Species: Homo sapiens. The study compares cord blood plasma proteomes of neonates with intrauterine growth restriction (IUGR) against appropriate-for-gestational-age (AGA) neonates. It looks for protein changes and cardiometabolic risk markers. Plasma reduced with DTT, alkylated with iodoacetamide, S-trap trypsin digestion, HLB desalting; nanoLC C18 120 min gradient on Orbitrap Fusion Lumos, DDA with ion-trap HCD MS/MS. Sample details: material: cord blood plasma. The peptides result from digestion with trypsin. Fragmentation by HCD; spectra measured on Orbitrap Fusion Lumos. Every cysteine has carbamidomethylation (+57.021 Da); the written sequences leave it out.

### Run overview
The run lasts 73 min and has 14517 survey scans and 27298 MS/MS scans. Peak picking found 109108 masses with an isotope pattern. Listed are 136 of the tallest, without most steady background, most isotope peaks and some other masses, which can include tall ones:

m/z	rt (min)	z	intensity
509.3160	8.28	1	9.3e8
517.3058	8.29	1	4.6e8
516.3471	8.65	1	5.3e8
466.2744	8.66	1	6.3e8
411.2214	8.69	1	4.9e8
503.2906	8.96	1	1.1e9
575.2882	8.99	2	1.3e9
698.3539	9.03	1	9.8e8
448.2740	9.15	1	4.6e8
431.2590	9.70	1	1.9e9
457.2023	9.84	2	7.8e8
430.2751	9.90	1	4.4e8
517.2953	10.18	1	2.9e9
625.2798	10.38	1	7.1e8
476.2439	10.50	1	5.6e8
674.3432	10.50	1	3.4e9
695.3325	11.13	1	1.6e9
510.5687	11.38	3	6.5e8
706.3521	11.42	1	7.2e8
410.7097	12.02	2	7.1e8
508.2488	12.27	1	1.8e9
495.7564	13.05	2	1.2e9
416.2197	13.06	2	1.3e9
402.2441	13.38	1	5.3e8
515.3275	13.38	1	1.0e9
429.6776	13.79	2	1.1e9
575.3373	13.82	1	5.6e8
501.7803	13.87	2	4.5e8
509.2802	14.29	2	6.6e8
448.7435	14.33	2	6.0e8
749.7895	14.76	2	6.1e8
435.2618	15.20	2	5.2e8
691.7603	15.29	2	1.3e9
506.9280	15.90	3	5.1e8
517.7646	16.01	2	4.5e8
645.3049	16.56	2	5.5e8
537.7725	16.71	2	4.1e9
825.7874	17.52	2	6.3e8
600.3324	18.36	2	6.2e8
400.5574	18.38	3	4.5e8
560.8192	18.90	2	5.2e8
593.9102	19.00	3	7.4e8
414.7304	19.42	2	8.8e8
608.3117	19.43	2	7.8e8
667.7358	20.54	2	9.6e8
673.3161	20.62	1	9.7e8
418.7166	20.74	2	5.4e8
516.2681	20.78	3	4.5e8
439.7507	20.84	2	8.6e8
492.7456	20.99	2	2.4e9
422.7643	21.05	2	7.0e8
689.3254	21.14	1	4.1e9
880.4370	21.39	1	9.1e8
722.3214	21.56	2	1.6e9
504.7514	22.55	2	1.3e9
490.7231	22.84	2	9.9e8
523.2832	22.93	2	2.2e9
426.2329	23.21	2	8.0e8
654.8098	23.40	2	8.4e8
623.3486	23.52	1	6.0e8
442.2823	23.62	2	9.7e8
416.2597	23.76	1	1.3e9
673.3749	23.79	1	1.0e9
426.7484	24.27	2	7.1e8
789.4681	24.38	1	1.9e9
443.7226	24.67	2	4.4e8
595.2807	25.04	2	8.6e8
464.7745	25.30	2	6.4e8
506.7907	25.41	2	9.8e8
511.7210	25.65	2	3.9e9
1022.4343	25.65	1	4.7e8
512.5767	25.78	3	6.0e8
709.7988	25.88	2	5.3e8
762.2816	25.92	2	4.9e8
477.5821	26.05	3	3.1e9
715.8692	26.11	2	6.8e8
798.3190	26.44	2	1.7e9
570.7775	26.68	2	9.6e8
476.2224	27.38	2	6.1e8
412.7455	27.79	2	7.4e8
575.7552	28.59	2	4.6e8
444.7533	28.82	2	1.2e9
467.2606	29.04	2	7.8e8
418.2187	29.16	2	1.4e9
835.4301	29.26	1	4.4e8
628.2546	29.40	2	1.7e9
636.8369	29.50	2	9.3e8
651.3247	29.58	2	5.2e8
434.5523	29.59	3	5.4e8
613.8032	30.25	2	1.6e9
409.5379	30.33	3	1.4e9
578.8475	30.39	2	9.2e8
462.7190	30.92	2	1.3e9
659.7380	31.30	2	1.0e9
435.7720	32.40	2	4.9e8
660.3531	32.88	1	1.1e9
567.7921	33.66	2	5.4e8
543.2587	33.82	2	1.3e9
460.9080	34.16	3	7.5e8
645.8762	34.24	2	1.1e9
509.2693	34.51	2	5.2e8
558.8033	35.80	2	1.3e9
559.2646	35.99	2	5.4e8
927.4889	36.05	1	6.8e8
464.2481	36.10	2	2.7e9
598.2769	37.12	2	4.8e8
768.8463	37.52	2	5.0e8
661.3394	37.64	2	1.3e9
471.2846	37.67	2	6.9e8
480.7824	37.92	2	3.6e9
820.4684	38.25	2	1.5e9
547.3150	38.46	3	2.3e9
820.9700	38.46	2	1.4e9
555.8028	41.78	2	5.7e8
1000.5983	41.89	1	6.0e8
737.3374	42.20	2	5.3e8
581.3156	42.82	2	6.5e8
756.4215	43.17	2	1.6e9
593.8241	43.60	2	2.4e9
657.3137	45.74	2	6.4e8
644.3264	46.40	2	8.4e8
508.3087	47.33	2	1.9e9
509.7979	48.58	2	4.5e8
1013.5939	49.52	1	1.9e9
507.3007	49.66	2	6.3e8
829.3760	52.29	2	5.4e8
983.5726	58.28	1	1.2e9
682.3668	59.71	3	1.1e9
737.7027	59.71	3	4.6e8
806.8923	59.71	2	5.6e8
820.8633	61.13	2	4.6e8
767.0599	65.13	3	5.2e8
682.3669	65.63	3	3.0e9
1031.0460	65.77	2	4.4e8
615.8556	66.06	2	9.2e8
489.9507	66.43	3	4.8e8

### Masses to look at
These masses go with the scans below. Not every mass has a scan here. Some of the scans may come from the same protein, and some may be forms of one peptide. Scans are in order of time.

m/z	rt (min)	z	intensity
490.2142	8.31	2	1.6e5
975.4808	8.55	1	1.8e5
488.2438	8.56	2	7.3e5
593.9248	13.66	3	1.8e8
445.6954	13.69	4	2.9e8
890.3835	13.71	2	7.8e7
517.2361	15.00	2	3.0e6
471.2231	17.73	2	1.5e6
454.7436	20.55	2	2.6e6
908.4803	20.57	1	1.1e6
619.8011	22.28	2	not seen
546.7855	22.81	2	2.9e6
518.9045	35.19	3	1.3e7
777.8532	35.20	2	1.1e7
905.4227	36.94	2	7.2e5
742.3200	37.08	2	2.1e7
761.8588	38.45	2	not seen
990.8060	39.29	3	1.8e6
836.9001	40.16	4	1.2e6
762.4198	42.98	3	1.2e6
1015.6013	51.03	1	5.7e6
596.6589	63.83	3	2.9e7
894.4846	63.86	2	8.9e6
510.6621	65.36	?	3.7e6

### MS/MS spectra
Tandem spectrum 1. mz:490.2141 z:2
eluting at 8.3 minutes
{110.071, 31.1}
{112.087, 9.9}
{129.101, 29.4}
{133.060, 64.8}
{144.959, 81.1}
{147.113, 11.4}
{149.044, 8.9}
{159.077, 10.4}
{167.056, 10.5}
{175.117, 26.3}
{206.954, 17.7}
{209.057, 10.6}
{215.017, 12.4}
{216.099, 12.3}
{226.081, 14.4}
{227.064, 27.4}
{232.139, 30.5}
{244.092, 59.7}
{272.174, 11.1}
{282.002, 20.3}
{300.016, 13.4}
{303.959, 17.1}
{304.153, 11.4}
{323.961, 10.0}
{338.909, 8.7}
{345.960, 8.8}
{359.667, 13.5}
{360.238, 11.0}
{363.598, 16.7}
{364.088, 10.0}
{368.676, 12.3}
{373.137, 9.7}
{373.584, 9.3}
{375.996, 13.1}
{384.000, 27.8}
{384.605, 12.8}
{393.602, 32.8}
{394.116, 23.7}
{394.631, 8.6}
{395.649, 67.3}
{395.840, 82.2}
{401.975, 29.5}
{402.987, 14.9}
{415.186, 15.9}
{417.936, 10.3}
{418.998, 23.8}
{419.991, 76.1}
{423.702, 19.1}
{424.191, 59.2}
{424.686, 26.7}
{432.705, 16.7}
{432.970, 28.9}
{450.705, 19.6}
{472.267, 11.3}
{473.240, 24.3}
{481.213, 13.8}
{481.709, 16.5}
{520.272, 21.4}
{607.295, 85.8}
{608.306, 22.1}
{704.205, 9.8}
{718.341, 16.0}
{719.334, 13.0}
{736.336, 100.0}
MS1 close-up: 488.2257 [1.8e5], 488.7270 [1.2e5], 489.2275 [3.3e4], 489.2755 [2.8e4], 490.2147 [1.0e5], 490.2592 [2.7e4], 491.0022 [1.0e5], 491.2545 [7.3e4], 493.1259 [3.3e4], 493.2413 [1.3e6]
Peak assignments: imm R-NH3 at 112.087; y1 at 175.117; a2 at 216.099; b2-H2O at 226.081; b2-NH3 at 227.064; y2 at 232.139; b2 at 244.092; y5++ at 304.153; y6-H2O++ at 359.667; y3 at 360.238; y6++ at 368.676; b3 at 373.137; y7-H2O++ at 423.702; y7-NH3++ at 424.191; y7++ at 432.705; parent-H2O++ at 481.213; parent-NH3++ at 481.709; y4 at 520.272; y5 at 607.295; y6-H2O at 718.341; y6 at 736.336
Likeliest peptide: DQESCKGR
Conf.: secure, 99%
Protein: Vitronectin (VTN, P04004)

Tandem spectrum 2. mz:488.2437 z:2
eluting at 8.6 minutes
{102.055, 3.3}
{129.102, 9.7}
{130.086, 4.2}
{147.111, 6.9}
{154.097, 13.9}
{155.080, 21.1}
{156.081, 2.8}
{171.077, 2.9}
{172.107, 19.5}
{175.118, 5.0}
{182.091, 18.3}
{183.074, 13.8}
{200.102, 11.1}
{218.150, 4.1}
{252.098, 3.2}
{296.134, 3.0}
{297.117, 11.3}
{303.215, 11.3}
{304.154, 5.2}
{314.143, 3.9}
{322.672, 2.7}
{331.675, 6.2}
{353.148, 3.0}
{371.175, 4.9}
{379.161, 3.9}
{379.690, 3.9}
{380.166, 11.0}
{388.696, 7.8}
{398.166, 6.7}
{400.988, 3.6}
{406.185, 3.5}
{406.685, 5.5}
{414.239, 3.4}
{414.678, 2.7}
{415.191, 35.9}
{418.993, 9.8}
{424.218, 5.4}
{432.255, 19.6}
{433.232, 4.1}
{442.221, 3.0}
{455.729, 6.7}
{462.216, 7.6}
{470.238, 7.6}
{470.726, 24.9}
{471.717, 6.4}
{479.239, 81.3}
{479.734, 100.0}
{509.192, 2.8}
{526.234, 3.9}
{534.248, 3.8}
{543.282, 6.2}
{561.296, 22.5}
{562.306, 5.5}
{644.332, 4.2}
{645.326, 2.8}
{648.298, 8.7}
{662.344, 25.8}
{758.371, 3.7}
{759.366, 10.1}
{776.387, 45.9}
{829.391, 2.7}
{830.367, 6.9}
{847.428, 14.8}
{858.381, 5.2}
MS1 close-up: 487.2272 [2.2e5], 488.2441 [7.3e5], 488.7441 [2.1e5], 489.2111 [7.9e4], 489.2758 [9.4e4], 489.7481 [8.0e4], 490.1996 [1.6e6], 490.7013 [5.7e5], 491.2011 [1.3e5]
Peak assignments: imm E at 102.055; y1-H2O at 129.102; y1-NH3 at 130.086; y1 at 147.111; a2 at 172.107; b2-H2O at 182.091; b2-NH3 at 183.074; b2 at 200.102; b3-H2O at 296.134; b3-NH3 at 297.117; y2 at 303.215; b3 at 314.143; y5-H2O++ at 322.672; y5++ at 331.675; y6-H2O++ at 379.690; y6++ at 388.696; b4-NH3 at 398.166; b7-H2O++ at 406.185; y3-H2O at 414.239; b4 at 415.191; y7++ at 424.218; y3 at 432.255; parent-H2O++ at 479.239; parent-NH3++ at 479.734; y4-H2O at 543.282; y4 at 561.296; y5-H2O at 644.332; y5 at 662.344; y6-H2O at 758.371; y6-NH3 at 759.366; y6 at 776.387; y7 at 847.428
Likeliest peptide: QANTEERK
Conf.: secure, 99%
Protein: Gelsolin (GSN, P06396)

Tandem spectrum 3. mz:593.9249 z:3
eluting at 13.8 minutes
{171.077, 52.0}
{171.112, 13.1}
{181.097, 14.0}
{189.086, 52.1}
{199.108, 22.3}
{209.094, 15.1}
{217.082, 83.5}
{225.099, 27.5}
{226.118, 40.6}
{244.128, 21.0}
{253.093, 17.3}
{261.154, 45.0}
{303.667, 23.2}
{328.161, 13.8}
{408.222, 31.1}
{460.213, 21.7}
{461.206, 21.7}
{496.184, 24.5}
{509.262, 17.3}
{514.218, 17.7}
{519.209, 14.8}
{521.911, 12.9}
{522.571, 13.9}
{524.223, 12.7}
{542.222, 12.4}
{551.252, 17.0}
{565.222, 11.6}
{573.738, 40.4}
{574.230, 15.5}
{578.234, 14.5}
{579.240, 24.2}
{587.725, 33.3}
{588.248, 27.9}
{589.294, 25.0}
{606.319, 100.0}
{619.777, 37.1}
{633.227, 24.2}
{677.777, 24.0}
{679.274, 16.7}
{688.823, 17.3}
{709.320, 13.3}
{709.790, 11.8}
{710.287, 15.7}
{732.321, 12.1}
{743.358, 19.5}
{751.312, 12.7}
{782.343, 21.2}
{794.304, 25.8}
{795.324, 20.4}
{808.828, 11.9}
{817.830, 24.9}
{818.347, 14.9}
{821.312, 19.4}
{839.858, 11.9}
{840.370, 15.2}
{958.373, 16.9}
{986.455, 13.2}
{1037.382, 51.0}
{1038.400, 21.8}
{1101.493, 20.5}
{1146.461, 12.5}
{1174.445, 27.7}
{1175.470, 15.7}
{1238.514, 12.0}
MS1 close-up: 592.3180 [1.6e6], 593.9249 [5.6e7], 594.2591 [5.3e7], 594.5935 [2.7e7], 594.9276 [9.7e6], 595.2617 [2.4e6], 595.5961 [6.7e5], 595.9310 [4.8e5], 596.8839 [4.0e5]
Peak assignments: int PT-CO at 171.112; int PT-H2O at 181.097; a2 at 189.086; int PT at 199.108; b2 at 217.082; int SH at 225.099; y2-NH3 at 244.128; int HD at 253.093; y2 at 261.154; y5++ at 303.667; y3 at 408.222; int PTFN at 460.213; y4 at 509.262; a5 at 514.218; b5 at 542.222; y9++ at 551.252; b10++ at 587.725; parent-NH3+++ at 588.248; y5-NH3 at 589.294; y5 at 606.319; y10++ at 619.777; b12-H2O++ at 677.777; b6 at 679.274; b13-H2O++ at 751.312; y13++ at 782.343; b7 at 794.304; b14-NH3++ at 808.828; y14++ at 839.858; y8 at 986.455; b9 at 1037.382; y9 at 1101.493; b10 at 1174.445
Likeliest peptide: TDTSHHDQDHPTFNK
Conf.: secure, 99%
Protein: Alpha-1-antitrypsin (SERPINA1, P01009)

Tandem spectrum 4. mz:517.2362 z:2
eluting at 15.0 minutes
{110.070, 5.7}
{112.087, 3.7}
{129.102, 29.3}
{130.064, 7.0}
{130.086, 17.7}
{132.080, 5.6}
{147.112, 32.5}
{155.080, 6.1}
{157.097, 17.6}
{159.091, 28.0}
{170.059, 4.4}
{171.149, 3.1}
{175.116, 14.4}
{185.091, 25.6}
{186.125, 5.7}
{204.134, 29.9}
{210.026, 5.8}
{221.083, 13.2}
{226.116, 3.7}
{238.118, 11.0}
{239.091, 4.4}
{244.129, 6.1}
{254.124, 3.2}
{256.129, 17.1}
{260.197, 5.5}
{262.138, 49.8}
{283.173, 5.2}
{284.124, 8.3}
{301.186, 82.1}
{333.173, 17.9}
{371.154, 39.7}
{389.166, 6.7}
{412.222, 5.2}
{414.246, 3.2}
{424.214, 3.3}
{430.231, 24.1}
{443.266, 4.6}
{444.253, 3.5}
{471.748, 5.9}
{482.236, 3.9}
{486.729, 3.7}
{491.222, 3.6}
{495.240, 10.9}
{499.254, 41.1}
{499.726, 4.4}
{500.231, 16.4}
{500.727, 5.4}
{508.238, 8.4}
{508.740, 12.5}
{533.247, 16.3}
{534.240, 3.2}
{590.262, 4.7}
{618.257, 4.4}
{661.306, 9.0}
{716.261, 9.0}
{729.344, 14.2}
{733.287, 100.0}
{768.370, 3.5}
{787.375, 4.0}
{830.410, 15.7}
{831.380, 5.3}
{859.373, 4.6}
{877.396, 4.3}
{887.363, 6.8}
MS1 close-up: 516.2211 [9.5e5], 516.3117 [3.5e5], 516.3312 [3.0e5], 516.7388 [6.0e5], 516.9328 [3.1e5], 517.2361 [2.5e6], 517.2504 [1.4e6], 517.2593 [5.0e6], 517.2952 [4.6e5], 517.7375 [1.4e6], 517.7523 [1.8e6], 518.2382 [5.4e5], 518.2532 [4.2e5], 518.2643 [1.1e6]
Peak assignments: imm R-NH3 at 112.087; y1-H2O at 129.102; y1-NH3 at 130.086; y1 at 147.112; imm W at 159.091; y2-H2O at 186.125; y2 at 204.134; b2-NH3 at 254.124; y3-H2O at 283.173; y3 at 301.186; a4 at 590.262; b4 at 618.257; b5-NH3 at 716.261; b5 at 733.287; b7 at 887.363
Likeliest peptide: NRW[+31.9898]EDPGK
Conf.: probable, 85%
Protein: Complement C3 (C3, P01024)

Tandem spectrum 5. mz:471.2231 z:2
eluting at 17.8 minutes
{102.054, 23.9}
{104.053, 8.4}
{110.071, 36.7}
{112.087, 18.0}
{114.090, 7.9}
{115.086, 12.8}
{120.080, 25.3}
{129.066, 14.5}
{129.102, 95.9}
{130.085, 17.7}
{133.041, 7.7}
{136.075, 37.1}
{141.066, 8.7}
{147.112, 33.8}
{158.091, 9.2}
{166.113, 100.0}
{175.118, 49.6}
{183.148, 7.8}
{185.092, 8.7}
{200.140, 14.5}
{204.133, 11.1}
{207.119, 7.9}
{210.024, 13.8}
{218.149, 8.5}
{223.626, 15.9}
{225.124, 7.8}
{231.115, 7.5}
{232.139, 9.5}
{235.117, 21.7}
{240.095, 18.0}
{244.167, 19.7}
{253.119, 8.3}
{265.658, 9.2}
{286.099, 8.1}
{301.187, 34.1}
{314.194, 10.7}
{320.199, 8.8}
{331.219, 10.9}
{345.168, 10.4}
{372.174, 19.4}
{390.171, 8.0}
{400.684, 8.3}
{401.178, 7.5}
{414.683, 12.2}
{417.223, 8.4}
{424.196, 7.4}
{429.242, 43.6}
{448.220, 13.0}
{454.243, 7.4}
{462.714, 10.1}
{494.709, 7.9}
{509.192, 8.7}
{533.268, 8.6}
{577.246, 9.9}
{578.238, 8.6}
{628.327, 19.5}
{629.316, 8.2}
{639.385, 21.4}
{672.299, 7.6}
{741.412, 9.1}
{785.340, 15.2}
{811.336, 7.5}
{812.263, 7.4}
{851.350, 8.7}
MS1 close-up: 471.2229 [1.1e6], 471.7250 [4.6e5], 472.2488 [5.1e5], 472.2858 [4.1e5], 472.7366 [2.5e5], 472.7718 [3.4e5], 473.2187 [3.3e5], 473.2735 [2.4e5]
Peak assignments: no ion series assigned
Likeliest peptide: no confident match

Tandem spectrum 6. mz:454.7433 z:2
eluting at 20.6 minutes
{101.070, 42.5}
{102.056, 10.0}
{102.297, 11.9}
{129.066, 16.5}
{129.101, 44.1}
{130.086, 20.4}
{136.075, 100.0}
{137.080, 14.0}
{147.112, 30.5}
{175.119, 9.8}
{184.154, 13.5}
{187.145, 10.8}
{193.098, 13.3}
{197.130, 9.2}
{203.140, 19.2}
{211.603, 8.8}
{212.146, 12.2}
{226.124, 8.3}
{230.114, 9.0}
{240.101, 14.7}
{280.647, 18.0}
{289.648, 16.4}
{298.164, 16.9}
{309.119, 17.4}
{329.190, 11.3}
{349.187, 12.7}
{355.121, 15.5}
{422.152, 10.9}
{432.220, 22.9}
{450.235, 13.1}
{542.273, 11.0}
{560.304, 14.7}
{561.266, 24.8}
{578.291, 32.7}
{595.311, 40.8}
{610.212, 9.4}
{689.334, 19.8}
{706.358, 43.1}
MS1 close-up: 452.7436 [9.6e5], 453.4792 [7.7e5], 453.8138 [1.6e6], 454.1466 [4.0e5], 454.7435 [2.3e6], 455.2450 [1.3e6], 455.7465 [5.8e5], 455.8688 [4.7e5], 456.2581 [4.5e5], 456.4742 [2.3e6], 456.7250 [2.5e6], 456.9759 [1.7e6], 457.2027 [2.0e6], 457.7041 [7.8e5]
Peak assignments: imm Q at 101.070; imm Y at 136.075; imm Y isotope at 137.080; y2 at 203.140; int TQ at 230.114; b5-H2O++ at 280.647; b5++ at 289.648; b3 at 349.187; b4-H2O at 432.220; b4 at 450.235; y5 at 560.304; b5-NH3 at 561.266; b5 at 578.291; b6-NH3 at 689.334; b6 at 706.358
Likeliest peptide: KGYTQQLA
Conf.: probable, 90%
Protein: Complement C3 (C3, P01024)

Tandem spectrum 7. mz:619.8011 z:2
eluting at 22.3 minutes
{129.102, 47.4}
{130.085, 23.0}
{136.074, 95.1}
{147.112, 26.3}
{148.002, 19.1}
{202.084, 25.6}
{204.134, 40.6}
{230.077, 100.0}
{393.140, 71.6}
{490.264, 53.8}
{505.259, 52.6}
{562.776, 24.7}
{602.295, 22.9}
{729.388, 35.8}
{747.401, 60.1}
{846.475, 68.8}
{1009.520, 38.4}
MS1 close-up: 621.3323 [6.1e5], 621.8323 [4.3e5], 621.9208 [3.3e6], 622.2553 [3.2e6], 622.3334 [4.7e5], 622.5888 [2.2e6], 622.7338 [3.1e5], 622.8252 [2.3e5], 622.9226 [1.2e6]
Peak assignments: y1-H2O at 129.102; y1-NH3 at 130.085; imm Y at 136.074; y1 at 147.112; a2 at 202.084; y2 at 204.134; b2 at 230.077; b3 at 393.140; y5 at 490.264; y10++ at 562.776; y7-H2O at 729.388; y7 at 747.401; y8 at 846.475; y9 at 1009.520
Likeliest peptide: NDYVEKGTQGK
Conf.: secure, 99%
Protein: Alpha-1-antitrypsin (SERPINA1, P01009)

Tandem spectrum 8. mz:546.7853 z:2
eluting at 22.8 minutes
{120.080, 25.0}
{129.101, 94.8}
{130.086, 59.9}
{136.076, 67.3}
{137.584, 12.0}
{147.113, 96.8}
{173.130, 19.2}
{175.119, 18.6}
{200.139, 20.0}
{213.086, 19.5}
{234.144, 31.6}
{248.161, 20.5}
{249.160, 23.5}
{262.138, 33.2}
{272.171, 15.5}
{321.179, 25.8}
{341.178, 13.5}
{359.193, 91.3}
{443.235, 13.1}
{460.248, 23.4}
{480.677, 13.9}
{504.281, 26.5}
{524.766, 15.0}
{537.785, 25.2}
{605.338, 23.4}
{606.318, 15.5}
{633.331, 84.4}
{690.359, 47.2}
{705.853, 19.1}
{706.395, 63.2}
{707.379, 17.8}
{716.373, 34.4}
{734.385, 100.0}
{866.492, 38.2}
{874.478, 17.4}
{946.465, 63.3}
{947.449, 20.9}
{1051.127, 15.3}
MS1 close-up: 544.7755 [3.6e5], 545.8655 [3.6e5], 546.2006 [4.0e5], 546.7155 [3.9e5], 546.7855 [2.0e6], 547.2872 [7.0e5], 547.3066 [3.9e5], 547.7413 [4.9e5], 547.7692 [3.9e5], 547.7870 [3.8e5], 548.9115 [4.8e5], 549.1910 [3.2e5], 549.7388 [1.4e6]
Peak assignments: imm F at 120.080; y1-H2O at 129.101; y1-NH3 at 130.086; y1 at 147.113; int PD at 213.086; y2 at 262.138; y3-H2O at 341.178; y3 at 359.193; y4 at 460.248; parent-H2O++ at 537.785; a5 at 605.338; b5 at 633.331; b6-H2O at 716.373; b6 at 734.385; b8 at 946.465
Likeliest peptide: RFTVETPDK
Conf.: secure, 98%
Protein: Thyroxine-binding globulin (SERPINA7, P05543)

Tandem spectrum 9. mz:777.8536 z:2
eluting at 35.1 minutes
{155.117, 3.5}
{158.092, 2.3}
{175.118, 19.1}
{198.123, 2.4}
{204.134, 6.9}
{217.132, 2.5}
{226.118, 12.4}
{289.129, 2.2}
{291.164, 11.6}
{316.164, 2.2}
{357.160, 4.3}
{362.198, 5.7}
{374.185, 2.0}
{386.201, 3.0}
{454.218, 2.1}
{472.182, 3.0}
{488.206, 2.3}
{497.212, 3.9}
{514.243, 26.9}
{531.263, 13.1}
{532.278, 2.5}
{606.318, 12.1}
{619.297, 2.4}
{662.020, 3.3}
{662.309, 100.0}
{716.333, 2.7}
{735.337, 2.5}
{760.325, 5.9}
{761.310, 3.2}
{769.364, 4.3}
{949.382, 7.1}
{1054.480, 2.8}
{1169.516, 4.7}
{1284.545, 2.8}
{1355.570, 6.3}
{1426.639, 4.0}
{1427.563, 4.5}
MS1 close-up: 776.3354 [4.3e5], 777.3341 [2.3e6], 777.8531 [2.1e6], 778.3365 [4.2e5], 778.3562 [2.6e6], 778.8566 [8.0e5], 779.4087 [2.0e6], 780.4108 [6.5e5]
Peak assignments: y2 at 204.134; y3 at 291.164; int PFA at 316.164; y4 at 362.198; b4 at 386.201; y6 at 606.318; b8 at 949.382; y9 at 1054.480; y10 at 1169.516; y11 at 1284.545; y12 at 1355.570; y13 at 1426.639
Likeliest peptide: KAADDTW[+31.9898]EPFASGK
Conf.: probable, 85%
Protein: Transthyretin (TTR, P02766)

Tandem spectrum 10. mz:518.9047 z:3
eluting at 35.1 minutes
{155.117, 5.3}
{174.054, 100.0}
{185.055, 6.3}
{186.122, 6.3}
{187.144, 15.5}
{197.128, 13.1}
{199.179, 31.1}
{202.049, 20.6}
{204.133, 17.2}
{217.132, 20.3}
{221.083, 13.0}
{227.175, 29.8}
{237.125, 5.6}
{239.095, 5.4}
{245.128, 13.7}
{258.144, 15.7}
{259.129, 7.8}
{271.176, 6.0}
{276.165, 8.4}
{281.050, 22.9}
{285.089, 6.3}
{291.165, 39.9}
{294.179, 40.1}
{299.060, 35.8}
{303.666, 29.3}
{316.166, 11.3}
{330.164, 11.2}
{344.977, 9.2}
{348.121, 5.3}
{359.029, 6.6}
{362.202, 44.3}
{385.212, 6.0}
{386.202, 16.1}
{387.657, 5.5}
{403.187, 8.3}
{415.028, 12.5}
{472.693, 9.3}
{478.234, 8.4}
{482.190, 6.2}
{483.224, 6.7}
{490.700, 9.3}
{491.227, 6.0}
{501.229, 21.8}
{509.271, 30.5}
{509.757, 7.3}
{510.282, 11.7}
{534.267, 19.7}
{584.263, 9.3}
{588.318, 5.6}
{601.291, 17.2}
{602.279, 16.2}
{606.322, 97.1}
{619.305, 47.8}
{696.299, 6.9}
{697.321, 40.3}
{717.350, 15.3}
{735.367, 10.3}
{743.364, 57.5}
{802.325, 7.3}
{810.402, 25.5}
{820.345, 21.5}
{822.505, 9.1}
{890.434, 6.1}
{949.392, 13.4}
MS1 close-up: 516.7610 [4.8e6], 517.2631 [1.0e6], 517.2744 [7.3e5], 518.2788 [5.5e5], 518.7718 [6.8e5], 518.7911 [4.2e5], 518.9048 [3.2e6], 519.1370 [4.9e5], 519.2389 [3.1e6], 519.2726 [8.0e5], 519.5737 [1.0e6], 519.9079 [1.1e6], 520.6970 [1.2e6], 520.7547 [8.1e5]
The same neutral mass as scan 9, at another charge and at about the same time. The peaks in common include that scan's b4, b8, y2, y3, y4 and y6.
Peak assignments: y2-H2O at 186.122; y2 at 204.133; b3 at 271.176; y3 at 291.165; y6++ at 303.666; int PFA at 316.166; y4 at 362.202; b4 at 386.202; b5-H2O at 483.224; b5 at 501.229; y5 at 509.271; b6-H2O at 584.263; y6-H2O at 588.318; b6 at 602.279; y6 at 606.322; y7-H2O at 717.350; y7 at 735.367; b7 at 820.345; b8 at 949.392
Likeliest peptide: KAADDTW[+31.9898]EPFASGK
Conf.: probable, 90%
Protein: Transthyretin (TTR, P02766)

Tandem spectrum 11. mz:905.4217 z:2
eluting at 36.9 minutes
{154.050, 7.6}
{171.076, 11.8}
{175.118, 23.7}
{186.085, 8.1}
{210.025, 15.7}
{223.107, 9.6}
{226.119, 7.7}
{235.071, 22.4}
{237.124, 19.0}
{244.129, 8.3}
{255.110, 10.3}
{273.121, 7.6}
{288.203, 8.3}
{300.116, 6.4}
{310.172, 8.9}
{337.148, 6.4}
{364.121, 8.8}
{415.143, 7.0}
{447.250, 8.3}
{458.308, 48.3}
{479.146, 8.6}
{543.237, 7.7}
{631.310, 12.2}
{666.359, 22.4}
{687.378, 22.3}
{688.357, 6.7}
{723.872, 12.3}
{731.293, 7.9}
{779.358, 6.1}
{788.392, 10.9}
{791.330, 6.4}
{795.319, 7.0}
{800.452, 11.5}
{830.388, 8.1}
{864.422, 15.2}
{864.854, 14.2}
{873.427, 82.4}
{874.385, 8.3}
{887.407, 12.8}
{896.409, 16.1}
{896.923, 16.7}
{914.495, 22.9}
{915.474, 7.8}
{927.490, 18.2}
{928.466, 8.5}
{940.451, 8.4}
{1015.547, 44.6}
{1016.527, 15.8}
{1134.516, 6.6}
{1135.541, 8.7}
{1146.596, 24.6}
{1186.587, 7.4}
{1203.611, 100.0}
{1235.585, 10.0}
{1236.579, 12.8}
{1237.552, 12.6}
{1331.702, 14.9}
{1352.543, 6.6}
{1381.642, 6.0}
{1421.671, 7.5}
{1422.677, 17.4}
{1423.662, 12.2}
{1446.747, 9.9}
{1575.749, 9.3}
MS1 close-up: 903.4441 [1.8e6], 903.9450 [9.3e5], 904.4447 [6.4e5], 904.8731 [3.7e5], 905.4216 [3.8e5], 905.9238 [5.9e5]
Peak assignments: b2-CH4SO at 171.076; y1 at 175.118; b2 at 235.071; int DK at 244.129; y2 at 288.203; b3-CH4SO at 300.116; b3 at 364.121; b4-CH4SO at 415.143; y4 at 458.308; b4 at 479.146; b5-CH4SO at 543.237; y12++ at 666.359; y6 at 687.378; y13++ at 723.872; y14++ at 788.392; y7 at 800.452; parent-CH4SO++ at 873.427; parent-H2O++ at 896.409; parent-NH3++ at 896.923; y8 at 914.495; y9 at 1015.547; y10 at 1146.596; y11-NH3 at 1186.587; y11 at 1203.611; y12 at 1331.702; b12 at 1352.543; y13 at 1446.747; y14 at 1575.749
Likeliest peptide: SM[+15.9949]EDKGMTNINDGLLR
Conf.: secure, 99%
Protein: Inter-alpha-trypsin inhibitor heavy chain H3 (ITIH3, Q06033)

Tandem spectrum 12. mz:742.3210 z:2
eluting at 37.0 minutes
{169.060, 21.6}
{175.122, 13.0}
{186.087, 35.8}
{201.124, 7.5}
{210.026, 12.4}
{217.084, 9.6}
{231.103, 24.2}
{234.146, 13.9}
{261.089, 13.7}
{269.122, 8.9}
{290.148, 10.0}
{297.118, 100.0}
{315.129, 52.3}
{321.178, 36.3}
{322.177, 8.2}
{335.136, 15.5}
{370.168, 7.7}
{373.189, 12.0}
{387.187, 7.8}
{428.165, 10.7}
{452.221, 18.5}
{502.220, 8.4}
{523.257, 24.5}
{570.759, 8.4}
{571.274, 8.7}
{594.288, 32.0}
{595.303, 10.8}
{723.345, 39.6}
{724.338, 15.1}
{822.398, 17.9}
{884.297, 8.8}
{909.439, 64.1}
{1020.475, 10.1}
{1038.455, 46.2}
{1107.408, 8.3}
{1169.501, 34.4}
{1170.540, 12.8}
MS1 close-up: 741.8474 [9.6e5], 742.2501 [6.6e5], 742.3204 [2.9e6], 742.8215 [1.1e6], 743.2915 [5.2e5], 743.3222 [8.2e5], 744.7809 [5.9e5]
Peak assignments: b2-H2O at 169.060; int GQ at 186.087; int ES at 217.084; y2 at 234.146; b3-H2O at 297.118; b3 at 315.129; y3 at 321.178; int SVEA at 387.187; b4-H2O at 428.165; y4 at 452.221; y5 at 523.257; y6 at 594.288; y7 at 723.345; y8 at 822.398; y9 at 909.439; y10-H2O at 1020.475; y11 at 1169.501
Likeliest peptide: EGQMESVEAAMSSK
Conf.: secure, 99%
Protein: Thyroxine-binding globulin (SERPINA7, P05543)

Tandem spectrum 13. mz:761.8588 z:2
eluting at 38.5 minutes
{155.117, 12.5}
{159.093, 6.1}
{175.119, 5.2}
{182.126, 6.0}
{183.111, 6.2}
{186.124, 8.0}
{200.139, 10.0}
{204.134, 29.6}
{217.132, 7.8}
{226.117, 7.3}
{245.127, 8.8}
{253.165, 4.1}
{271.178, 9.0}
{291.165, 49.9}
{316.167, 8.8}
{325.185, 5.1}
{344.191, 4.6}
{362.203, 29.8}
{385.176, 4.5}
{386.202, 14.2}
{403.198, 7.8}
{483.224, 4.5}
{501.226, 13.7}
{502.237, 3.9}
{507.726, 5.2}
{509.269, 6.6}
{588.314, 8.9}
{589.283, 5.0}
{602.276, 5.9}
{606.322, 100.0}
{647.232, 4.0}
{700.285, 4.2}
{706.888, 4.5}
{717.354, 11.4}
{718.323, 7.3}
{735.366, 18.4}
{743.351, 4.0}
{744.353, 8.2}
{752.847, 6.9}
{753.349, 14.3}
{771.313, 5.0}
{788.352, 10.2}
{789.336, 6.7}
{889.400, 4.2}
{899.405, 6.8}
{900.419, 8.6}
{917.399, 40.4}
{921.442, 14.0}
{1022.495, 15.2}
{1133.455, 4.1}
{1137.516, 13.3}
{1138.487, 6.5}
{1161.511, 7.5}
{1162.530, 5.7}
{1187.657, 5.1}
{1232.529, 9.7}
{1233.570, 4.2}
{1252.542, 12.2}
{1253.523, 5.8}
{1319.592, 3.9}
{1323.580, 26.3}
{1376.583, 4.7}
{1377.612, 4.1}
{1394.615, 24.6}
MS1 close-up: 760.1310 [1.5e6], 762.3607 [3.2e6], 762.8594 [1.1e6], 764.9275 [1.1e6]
Compared with scan 10, this peptide measures about 31.99 Da lighter. The peaks in common include scan 10's b5, b6, y2, y3, y4, y5, y6 and y7. Shifted by that mass: scan 10's b7 to 788.352, b8 to 917.399.
Peak assignments: imm W at 159.093; b2-H2O at 182.126; b2-NH3 at 183.111; y2-H2O at 186.124; b2 at 200.139; y2 at 204.134; int PF-CO at 217.132; int PF at 245.127; b3-H2O at 253.165; b3 at 271.178; y3 at 291.165; int PFA at 316.167; y4-H2O at 344.191; y4 at 362.203; b4 at 386.202; int PFAS at 403.198; b5-H2O at 483.224; b5 at 501.226; b9++ at 507.726; y5 at 509.269; y6-H2O at 588.314; b6 at 602.276; y6 at 606.322; y7-H2O at 717.354; y7 at 735.366; parent-H2O++ at 752.847; parent-NH3++ at 753.349; b7 at 788.352; a8 at 889.400; b8 at 917.399; y8 at 921.442; y9 at 1022.495; y10 at 1137.516; b10 at 1161.511; y11 at 1252.542; b12 at 1319.592; y12 at 1323.580; y13 at 1394.615
Likeliest peptide: KAADDTWEPFASGK
Conf.: secure, 99%
Protein: Transthyretin (TTR, P02766)

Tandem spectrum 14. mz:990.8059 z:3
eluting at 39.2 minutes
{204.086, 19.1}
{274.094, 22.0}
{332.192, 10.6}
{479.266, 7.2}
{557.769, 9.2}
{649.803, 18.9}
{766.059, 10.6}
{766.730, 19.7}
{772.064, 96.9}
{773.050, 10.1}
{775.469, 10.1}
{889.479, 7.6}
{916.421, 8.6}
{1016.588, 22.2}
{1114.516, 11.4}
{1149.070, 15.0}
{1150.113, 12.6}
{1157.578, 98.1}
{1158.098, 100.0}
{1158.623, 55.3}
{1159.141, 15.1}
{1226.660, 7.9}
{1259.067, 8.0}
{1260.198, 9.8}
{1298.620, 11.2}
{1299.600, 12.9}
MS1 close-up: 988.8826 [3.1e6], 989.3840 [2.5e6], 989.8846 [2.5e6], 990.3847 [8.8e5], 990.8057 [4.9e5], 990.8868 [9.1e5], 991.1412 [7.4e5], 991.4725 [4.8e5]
Peak assignments: no ion series assigned
Likeliest peptide: no confident match

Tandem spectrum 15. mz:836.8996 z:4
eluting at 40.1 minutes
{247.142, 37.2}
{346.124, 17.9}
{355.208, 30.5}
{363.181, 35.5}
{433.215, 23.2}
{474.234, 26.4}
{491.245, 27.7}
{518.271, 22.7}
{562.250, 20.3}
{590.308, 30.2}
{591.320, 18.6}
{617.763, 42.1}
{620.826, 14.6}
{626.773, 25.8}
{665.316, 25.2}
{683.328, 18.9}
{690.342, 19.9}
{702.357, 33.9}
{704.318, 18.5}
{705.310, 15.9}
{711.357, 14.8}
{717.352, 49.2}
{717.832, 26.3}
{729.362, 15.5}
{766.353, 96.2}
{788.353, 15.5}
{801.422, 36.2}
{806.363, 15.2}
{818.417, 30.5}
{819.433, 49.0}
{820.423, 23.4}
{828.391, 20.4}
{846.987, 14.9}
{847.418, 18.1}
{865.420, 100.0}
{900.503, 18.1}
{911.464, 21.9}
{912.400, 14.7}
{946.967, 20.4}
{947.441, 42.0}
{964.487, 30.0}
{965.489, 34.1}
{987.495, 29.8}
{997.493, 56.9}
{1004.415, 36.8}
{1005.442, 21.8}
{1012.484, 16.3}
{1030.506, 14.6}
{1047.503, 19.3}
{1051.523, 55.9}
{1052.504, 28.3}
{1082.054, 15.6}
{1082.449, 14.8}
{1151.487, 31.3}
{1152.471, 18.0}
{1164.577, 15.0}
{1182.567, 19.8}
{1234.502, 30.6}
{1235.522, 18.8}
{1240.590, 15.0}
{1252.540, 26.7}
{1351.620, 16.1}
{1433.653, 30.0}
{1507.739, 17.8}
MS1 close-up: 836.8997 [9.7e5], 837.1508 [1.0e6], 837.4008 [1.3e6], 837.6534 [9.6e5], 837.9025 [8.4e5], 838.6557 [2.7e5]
Peak assignments: b3 at 346.124; y3 at 355.208; y7++ at 433.215; y8-NH3++ at 474.234; y4 at 518.271; b11-H2O++ at 617.763; b11++ at 626.773; y5 at 665.316; y6-CH4SO at 702.357; b6 at 704.318; y13-NH3++ at 717.352; b13-H2O++ at 717.832; y6 at 766.353; y7-CH4SO at 801.422; y15++ at 818.417; y7-H2O at 847.418; y7 at 865.420; y17++ at 911.464; y18++ at 946.967; y8 at 964.487; y8 isotope at 965.489; y19++ at 997.493; b9 at 1004.415; y9 at 1051.523; b10 at 1151.487; b23-NH3++ at 1182.567; b11-H2O at 1234.502; b11-NH3 at 1235.522; b24++ at 1240.590; b11 at 1252.540; b12 at 1351.620; y14 at 1507.739
Likeliest peptide: SEETKENEGFTVTAEGKGQGTLSVVTM[+15.9949]YHAK
Conf.: secure, 99%
Protein: Complement C3 (C3, P01024)

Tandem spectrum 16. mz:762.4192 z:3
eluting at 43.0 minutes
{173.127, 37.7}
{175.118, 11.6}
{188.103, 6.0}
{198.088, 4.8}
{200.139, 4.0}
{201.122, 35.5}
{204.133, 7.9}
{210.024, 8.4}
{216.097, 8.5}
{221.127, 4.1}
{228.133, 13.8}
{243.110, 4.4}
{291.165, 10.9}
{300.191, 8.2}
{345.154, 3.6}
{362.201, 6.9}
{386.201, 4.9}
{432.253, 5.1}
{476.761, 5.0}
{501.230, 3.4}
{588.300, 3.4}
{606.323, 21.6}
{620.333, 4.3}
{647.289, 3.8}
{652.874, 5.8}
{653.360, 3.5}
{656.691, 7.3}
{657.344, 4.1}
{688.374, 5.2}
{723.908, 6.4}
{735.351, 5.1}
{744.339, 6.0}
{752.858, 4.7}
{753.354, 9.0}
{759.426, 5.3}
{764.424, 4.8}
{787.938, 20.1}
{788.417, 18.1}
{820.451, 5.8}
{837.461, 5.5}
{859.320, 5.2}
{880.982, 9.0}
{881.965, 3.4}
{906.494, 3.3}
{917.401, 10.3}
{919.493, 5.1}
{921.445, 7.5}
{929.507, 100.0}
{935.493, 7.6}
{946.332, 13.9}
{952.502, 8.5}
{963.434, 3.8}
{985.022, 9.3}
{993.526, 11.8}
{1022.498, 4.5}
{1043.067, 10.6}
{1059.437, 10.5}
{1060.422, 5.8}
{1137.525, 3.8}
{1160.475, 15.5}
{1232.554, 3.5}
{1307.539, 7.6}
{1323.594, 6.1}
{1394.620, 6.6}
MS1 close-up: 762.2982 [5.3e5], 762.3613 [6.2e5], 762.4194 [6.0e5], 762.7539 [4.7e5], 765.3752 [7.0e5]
Peak assignments: a2 at 173.127; y1 at 175.118; int VQ-CO at 200.139; b2 at 201.122; int VQ at 228.133; b3 at 300.191; y8++ at 476.761; y12++ at 652.874; y13++ at 688.374; y14++ at 723.908; y15++ at 759.426; y16++ at 787.938; y17++ at 837.461; y18++ at 880.982; y19++ at 929.507; y8-NH3 at 935.493; y8 at 952.502; y20-NH3++ at 985.022; y20++ at 993.526; y21++ at 1043.067
Likeliest peptide: TVVQPSVGAAAGPVVPPCPGRIR
Conf.: secure, 99%
Protein: Alpha-2-HS-glycoprotein (AHSG, P02765)

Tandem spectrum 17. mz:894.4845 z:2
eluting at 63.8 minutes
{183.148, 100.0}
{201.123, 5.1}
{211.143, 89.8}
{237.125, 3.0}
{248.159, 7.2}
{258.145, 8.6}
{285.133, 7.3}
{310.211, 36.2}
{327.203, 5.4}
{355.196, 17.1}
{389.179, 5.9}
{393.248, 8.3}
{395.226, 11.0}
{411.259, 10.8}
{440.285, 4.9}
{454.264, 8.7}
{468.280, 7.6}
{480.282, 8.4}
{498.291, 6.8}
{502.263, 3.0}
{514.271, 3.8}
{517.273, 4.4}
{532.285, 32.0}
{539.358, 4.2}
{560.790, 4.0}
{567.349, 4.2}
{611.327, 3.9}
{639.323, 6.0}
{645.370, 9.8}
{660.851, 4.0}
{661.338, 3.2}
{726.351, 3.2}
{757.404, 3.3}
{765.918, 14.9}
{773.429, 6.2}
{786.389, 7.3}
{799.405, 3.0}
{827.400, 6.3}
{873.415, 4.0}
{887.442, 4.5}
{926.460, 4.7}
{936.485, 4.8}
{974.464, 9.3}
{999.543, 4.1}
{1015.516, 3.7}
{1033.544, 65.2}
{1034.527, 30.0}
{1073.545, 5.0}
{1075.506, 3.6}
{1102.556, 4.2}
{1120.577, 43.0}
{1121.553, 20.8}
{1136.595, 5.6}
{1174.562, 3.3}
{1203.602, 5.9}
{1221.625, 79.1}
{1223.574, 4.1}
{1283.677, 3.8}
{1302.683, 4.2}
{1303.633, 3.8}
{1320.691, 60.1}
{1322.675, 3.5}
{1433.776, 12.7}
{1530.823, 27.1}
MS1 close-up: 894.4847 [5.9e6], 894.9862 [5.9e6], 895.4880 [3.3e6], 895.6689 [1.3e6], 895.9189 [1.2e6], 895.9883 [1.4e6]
Peak assignments: int IP-CO at 183.148; int VT at 201.123; int IP at 211.143; y2 at 248.159; b3 at 258.145; int HF at 285.133; int PIV at 310.211; a4 at 327.203; b4 at 355.196; int PYQ at 389.179; y3 at 395.226; int PIVT at 411.259; a5 at 440.285; b5 at 468.280; int PIVTS at 498.291; int PYQI at 502.263; y4-H2O at 514.271; y8++ at 517.273; y4 at 532.285; a6 at 539.358; y9++ at 560.790; b6 at 567.349; int PYQIH at 639.323; y5 at 645.370; y11++ at 660.851; y13-NH3++ at 757.404; y13++ at 765.918; y6 at 773.429; int PYQIHF at 786.389; y7 at 936.485; y8 at 1033.544; y9-H2O at 1102.556; y9 at 1120.577; y10-H2O at 1203.602; y10 at 1221.625; y11-H2O at 1302.683; y11 at 1320.691; y12 at 1433.776; y13 at 1530.823
Likeliest peptide: SGIPIVTSPYQIHFTK
Conf.: secure, 99%
Protein: Complement C3 (C3, P01024)

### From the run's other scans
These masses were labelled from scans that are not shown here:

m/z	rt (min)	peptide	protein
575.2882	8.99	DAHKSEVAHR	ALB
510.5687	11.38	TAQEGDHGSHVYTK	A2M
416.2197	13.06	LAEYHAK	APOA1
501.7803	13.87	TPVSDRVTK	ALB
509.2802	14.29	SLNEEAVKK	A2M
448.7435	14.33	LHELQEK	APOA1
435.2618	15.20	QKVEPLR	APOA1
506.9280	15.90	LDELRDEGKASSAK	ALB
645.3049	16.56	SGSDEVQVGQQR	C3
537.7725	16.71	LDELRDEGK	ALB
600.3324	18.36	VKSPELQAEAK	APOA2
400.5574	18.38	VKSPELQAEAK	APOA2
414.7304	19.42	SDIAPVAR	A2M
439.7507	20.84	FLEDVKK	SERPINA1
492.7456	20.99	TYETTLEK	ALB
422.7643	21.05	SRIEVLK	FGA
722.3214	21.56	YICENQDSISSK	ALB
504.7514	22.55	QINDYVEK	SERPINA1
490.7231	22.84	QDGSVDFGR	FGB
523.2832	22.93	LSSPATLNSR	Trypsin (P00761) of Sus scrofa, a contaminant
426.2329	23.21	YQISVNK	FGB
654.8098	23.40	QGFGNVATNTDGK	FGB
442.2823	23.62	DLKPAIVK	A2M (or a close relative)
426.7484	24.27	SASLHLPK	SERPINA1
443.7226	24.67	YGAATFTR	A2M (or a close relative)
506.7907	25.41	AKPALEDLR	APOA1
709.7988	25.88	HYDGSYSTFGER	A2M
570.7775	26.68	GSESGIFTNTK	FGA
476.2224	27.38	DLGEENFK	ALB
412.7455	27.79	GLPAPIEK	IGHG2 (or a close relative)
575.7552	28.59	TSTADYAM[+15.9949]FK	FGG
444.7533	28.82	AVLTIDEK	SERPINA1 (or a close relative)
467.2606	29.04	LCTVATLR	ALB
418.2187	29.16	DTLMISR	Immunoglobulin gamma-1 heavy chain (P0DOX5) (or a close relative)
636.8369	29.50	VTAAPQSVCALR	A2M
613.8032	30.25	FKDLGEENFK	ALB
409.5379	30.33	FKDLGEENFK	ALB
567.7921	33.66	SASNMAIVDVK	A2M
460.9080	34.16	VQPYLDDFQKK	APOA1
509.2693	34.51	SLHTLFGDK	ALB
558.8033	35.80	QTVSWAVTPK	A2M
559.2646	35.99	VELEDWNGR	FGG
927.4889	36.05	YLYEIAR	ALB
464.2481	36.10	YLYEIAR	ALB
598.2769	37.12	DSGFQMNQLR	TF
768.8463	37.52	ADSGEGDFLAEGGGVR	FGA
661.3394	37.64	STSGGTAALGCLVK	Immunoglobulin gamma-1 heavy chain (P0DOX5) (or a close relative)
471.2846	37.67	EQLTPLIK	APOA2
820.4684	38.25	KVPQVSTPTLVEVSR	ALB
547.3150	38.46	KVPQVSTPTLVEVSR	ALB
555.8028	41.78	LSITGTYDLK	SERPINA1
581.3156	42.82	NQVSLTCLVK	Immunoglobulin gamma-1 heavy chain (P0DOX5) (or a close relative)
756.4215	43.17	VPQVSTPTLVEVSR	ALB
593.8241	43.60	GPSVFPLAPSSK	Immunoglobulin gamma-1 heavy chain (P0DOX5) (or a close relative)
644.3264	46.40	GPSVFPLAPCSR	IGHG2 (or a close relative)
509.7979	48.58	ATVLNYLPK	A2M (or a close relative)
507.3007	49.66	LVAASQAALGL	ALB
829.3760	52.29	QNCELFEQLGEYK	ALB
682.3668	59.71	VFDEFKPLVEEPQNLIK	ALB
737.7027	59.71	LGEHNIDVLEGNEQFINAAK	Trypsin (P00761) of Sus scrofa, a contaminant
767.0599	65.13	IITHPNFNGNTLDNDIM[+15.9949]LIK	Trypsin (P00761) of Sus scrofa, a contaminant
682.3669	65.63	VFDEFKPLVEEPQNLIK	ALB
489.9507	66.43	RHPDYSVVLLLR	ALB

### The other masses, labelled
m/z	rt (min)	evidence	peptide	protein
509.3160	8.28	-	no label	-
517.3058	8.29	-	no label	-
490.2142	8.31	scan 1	DQESCKGR	VTN
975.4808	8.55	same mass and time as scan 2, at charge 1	QANTEERK	GSN
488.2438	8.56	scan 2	QANTEERK	GSN
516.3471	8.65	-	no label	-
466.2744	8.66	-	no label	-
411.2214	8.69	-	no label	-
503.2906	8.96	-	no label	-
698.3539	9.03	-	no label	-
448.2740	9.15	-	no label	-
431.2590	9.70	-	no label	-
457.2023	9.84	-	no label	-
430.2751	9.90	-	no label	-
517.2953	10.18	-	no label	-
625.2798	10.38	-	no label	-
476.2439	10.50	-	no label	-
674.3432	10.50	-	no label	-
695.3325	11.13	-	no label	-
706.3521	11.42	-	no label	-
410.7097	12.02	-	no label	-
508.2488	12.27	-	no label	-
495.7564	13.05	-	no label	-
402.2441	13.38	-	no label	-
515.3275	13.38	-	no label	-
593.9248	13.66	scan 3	TDTSHHDQDHPTFNK	SERPINA1
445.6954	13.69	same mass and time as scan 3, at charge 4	TDTSHHDQDHPTFNK	SERPINA1
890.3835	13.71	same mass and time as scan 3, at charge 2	TDTSHHDQDHPTFNK	SERPINA1
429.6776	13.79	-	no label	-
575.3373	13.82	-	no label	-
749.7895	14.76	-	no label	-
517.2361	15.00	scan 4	NRW[+31.9898]EDPGK	C3
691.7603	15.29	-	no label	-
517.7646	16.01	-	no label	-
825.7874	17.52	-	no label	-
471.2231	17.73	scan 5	no label	-
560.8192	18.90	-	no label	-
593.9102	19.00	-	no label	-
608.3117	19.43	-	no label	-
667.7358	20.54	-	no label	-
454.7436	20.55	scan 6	KGYTQQLA	C3
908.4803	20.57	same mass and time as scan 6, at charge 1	KGYTQQLA	C3
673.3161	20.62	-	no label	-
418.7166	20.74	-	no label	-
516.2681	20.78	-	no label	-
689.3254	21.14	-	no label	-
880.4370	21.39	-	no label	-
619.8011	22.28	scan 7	NDYVEKGTQGK	SERPINA1
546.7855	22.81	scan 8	RFTVETPDK	SERPINA7
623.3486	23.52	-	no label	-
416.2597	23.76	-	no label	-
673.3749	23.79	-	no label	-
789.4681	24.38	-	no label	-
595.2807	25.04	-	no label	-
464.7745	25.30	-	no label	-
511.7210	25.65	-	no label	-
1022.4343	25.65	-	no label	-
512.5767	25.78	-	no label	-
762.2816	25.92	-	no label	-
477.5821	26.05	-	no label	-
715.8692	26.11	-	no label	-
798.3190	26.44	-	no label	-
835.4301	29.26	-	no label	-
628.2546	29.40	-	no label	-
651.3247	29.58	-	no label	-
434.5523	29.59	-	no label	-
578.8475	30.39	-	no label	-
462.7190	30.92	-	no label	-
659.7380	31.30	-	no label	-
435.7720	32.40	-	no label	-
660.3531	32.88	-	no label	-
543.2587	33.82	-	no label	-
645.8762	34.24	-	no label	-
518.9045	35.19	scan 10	KAADDTW[+31.9898]EPFASGK	TTR
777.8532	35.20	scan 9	KAADDTW[+31.9898]EPFASGK	TTR
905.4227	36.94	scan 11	SM[+15.9949]EDKGMTNINDGLLR	ITIH3
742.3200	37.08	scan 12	EGQMESVEAAMSSK	SERPINA7
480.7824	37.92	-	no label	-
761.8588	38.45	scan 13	KAADDTWEPFASGK	TTR
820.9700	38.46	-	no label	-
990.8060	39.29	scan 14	no label	-
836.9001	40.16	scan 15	SEETKENEGFTVTAEGKGQGTLSVVTM[+15.9949]YHAK	C3
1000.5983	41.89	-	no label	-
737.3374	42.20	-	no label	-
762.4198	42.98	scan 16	TVVQPSVGAAAGPVVPPCPGRIR	AHSG
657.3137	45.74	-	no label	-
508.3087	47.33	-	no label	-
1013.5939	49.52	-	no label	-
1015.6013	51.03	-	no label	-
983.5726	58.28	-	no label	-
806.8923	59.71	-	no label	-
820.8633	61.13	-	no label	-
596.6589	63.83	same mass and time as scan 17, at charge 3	SGIPIVTSPYQIHFTK	C3
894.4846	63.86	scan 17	SGIPIVTSPYQIHFTK	C3
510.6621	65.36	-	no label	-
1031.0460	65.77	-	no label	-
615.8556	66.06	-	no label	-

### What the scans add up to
- Scans 3 and 7: 2 peptides of Alpha-1-antitrypsin (SERPINA1, P01009). These scans cover residues 35-49 and 182-192 of its 418 residues.
- Scans 4, 6, 15 and 17: 4 peptides of Complement C3 (C3, P01024). These scans cover residues 344-359, 1051-1058, 1218-1225 and 1321-1351 of its 1663 residues.
- Scans 8 and 12: 2 peptides of Thyroxine-binding globulin (SERPINA7, P05543). These scans cover residues 56-64 and 274-287 of its 415 residues.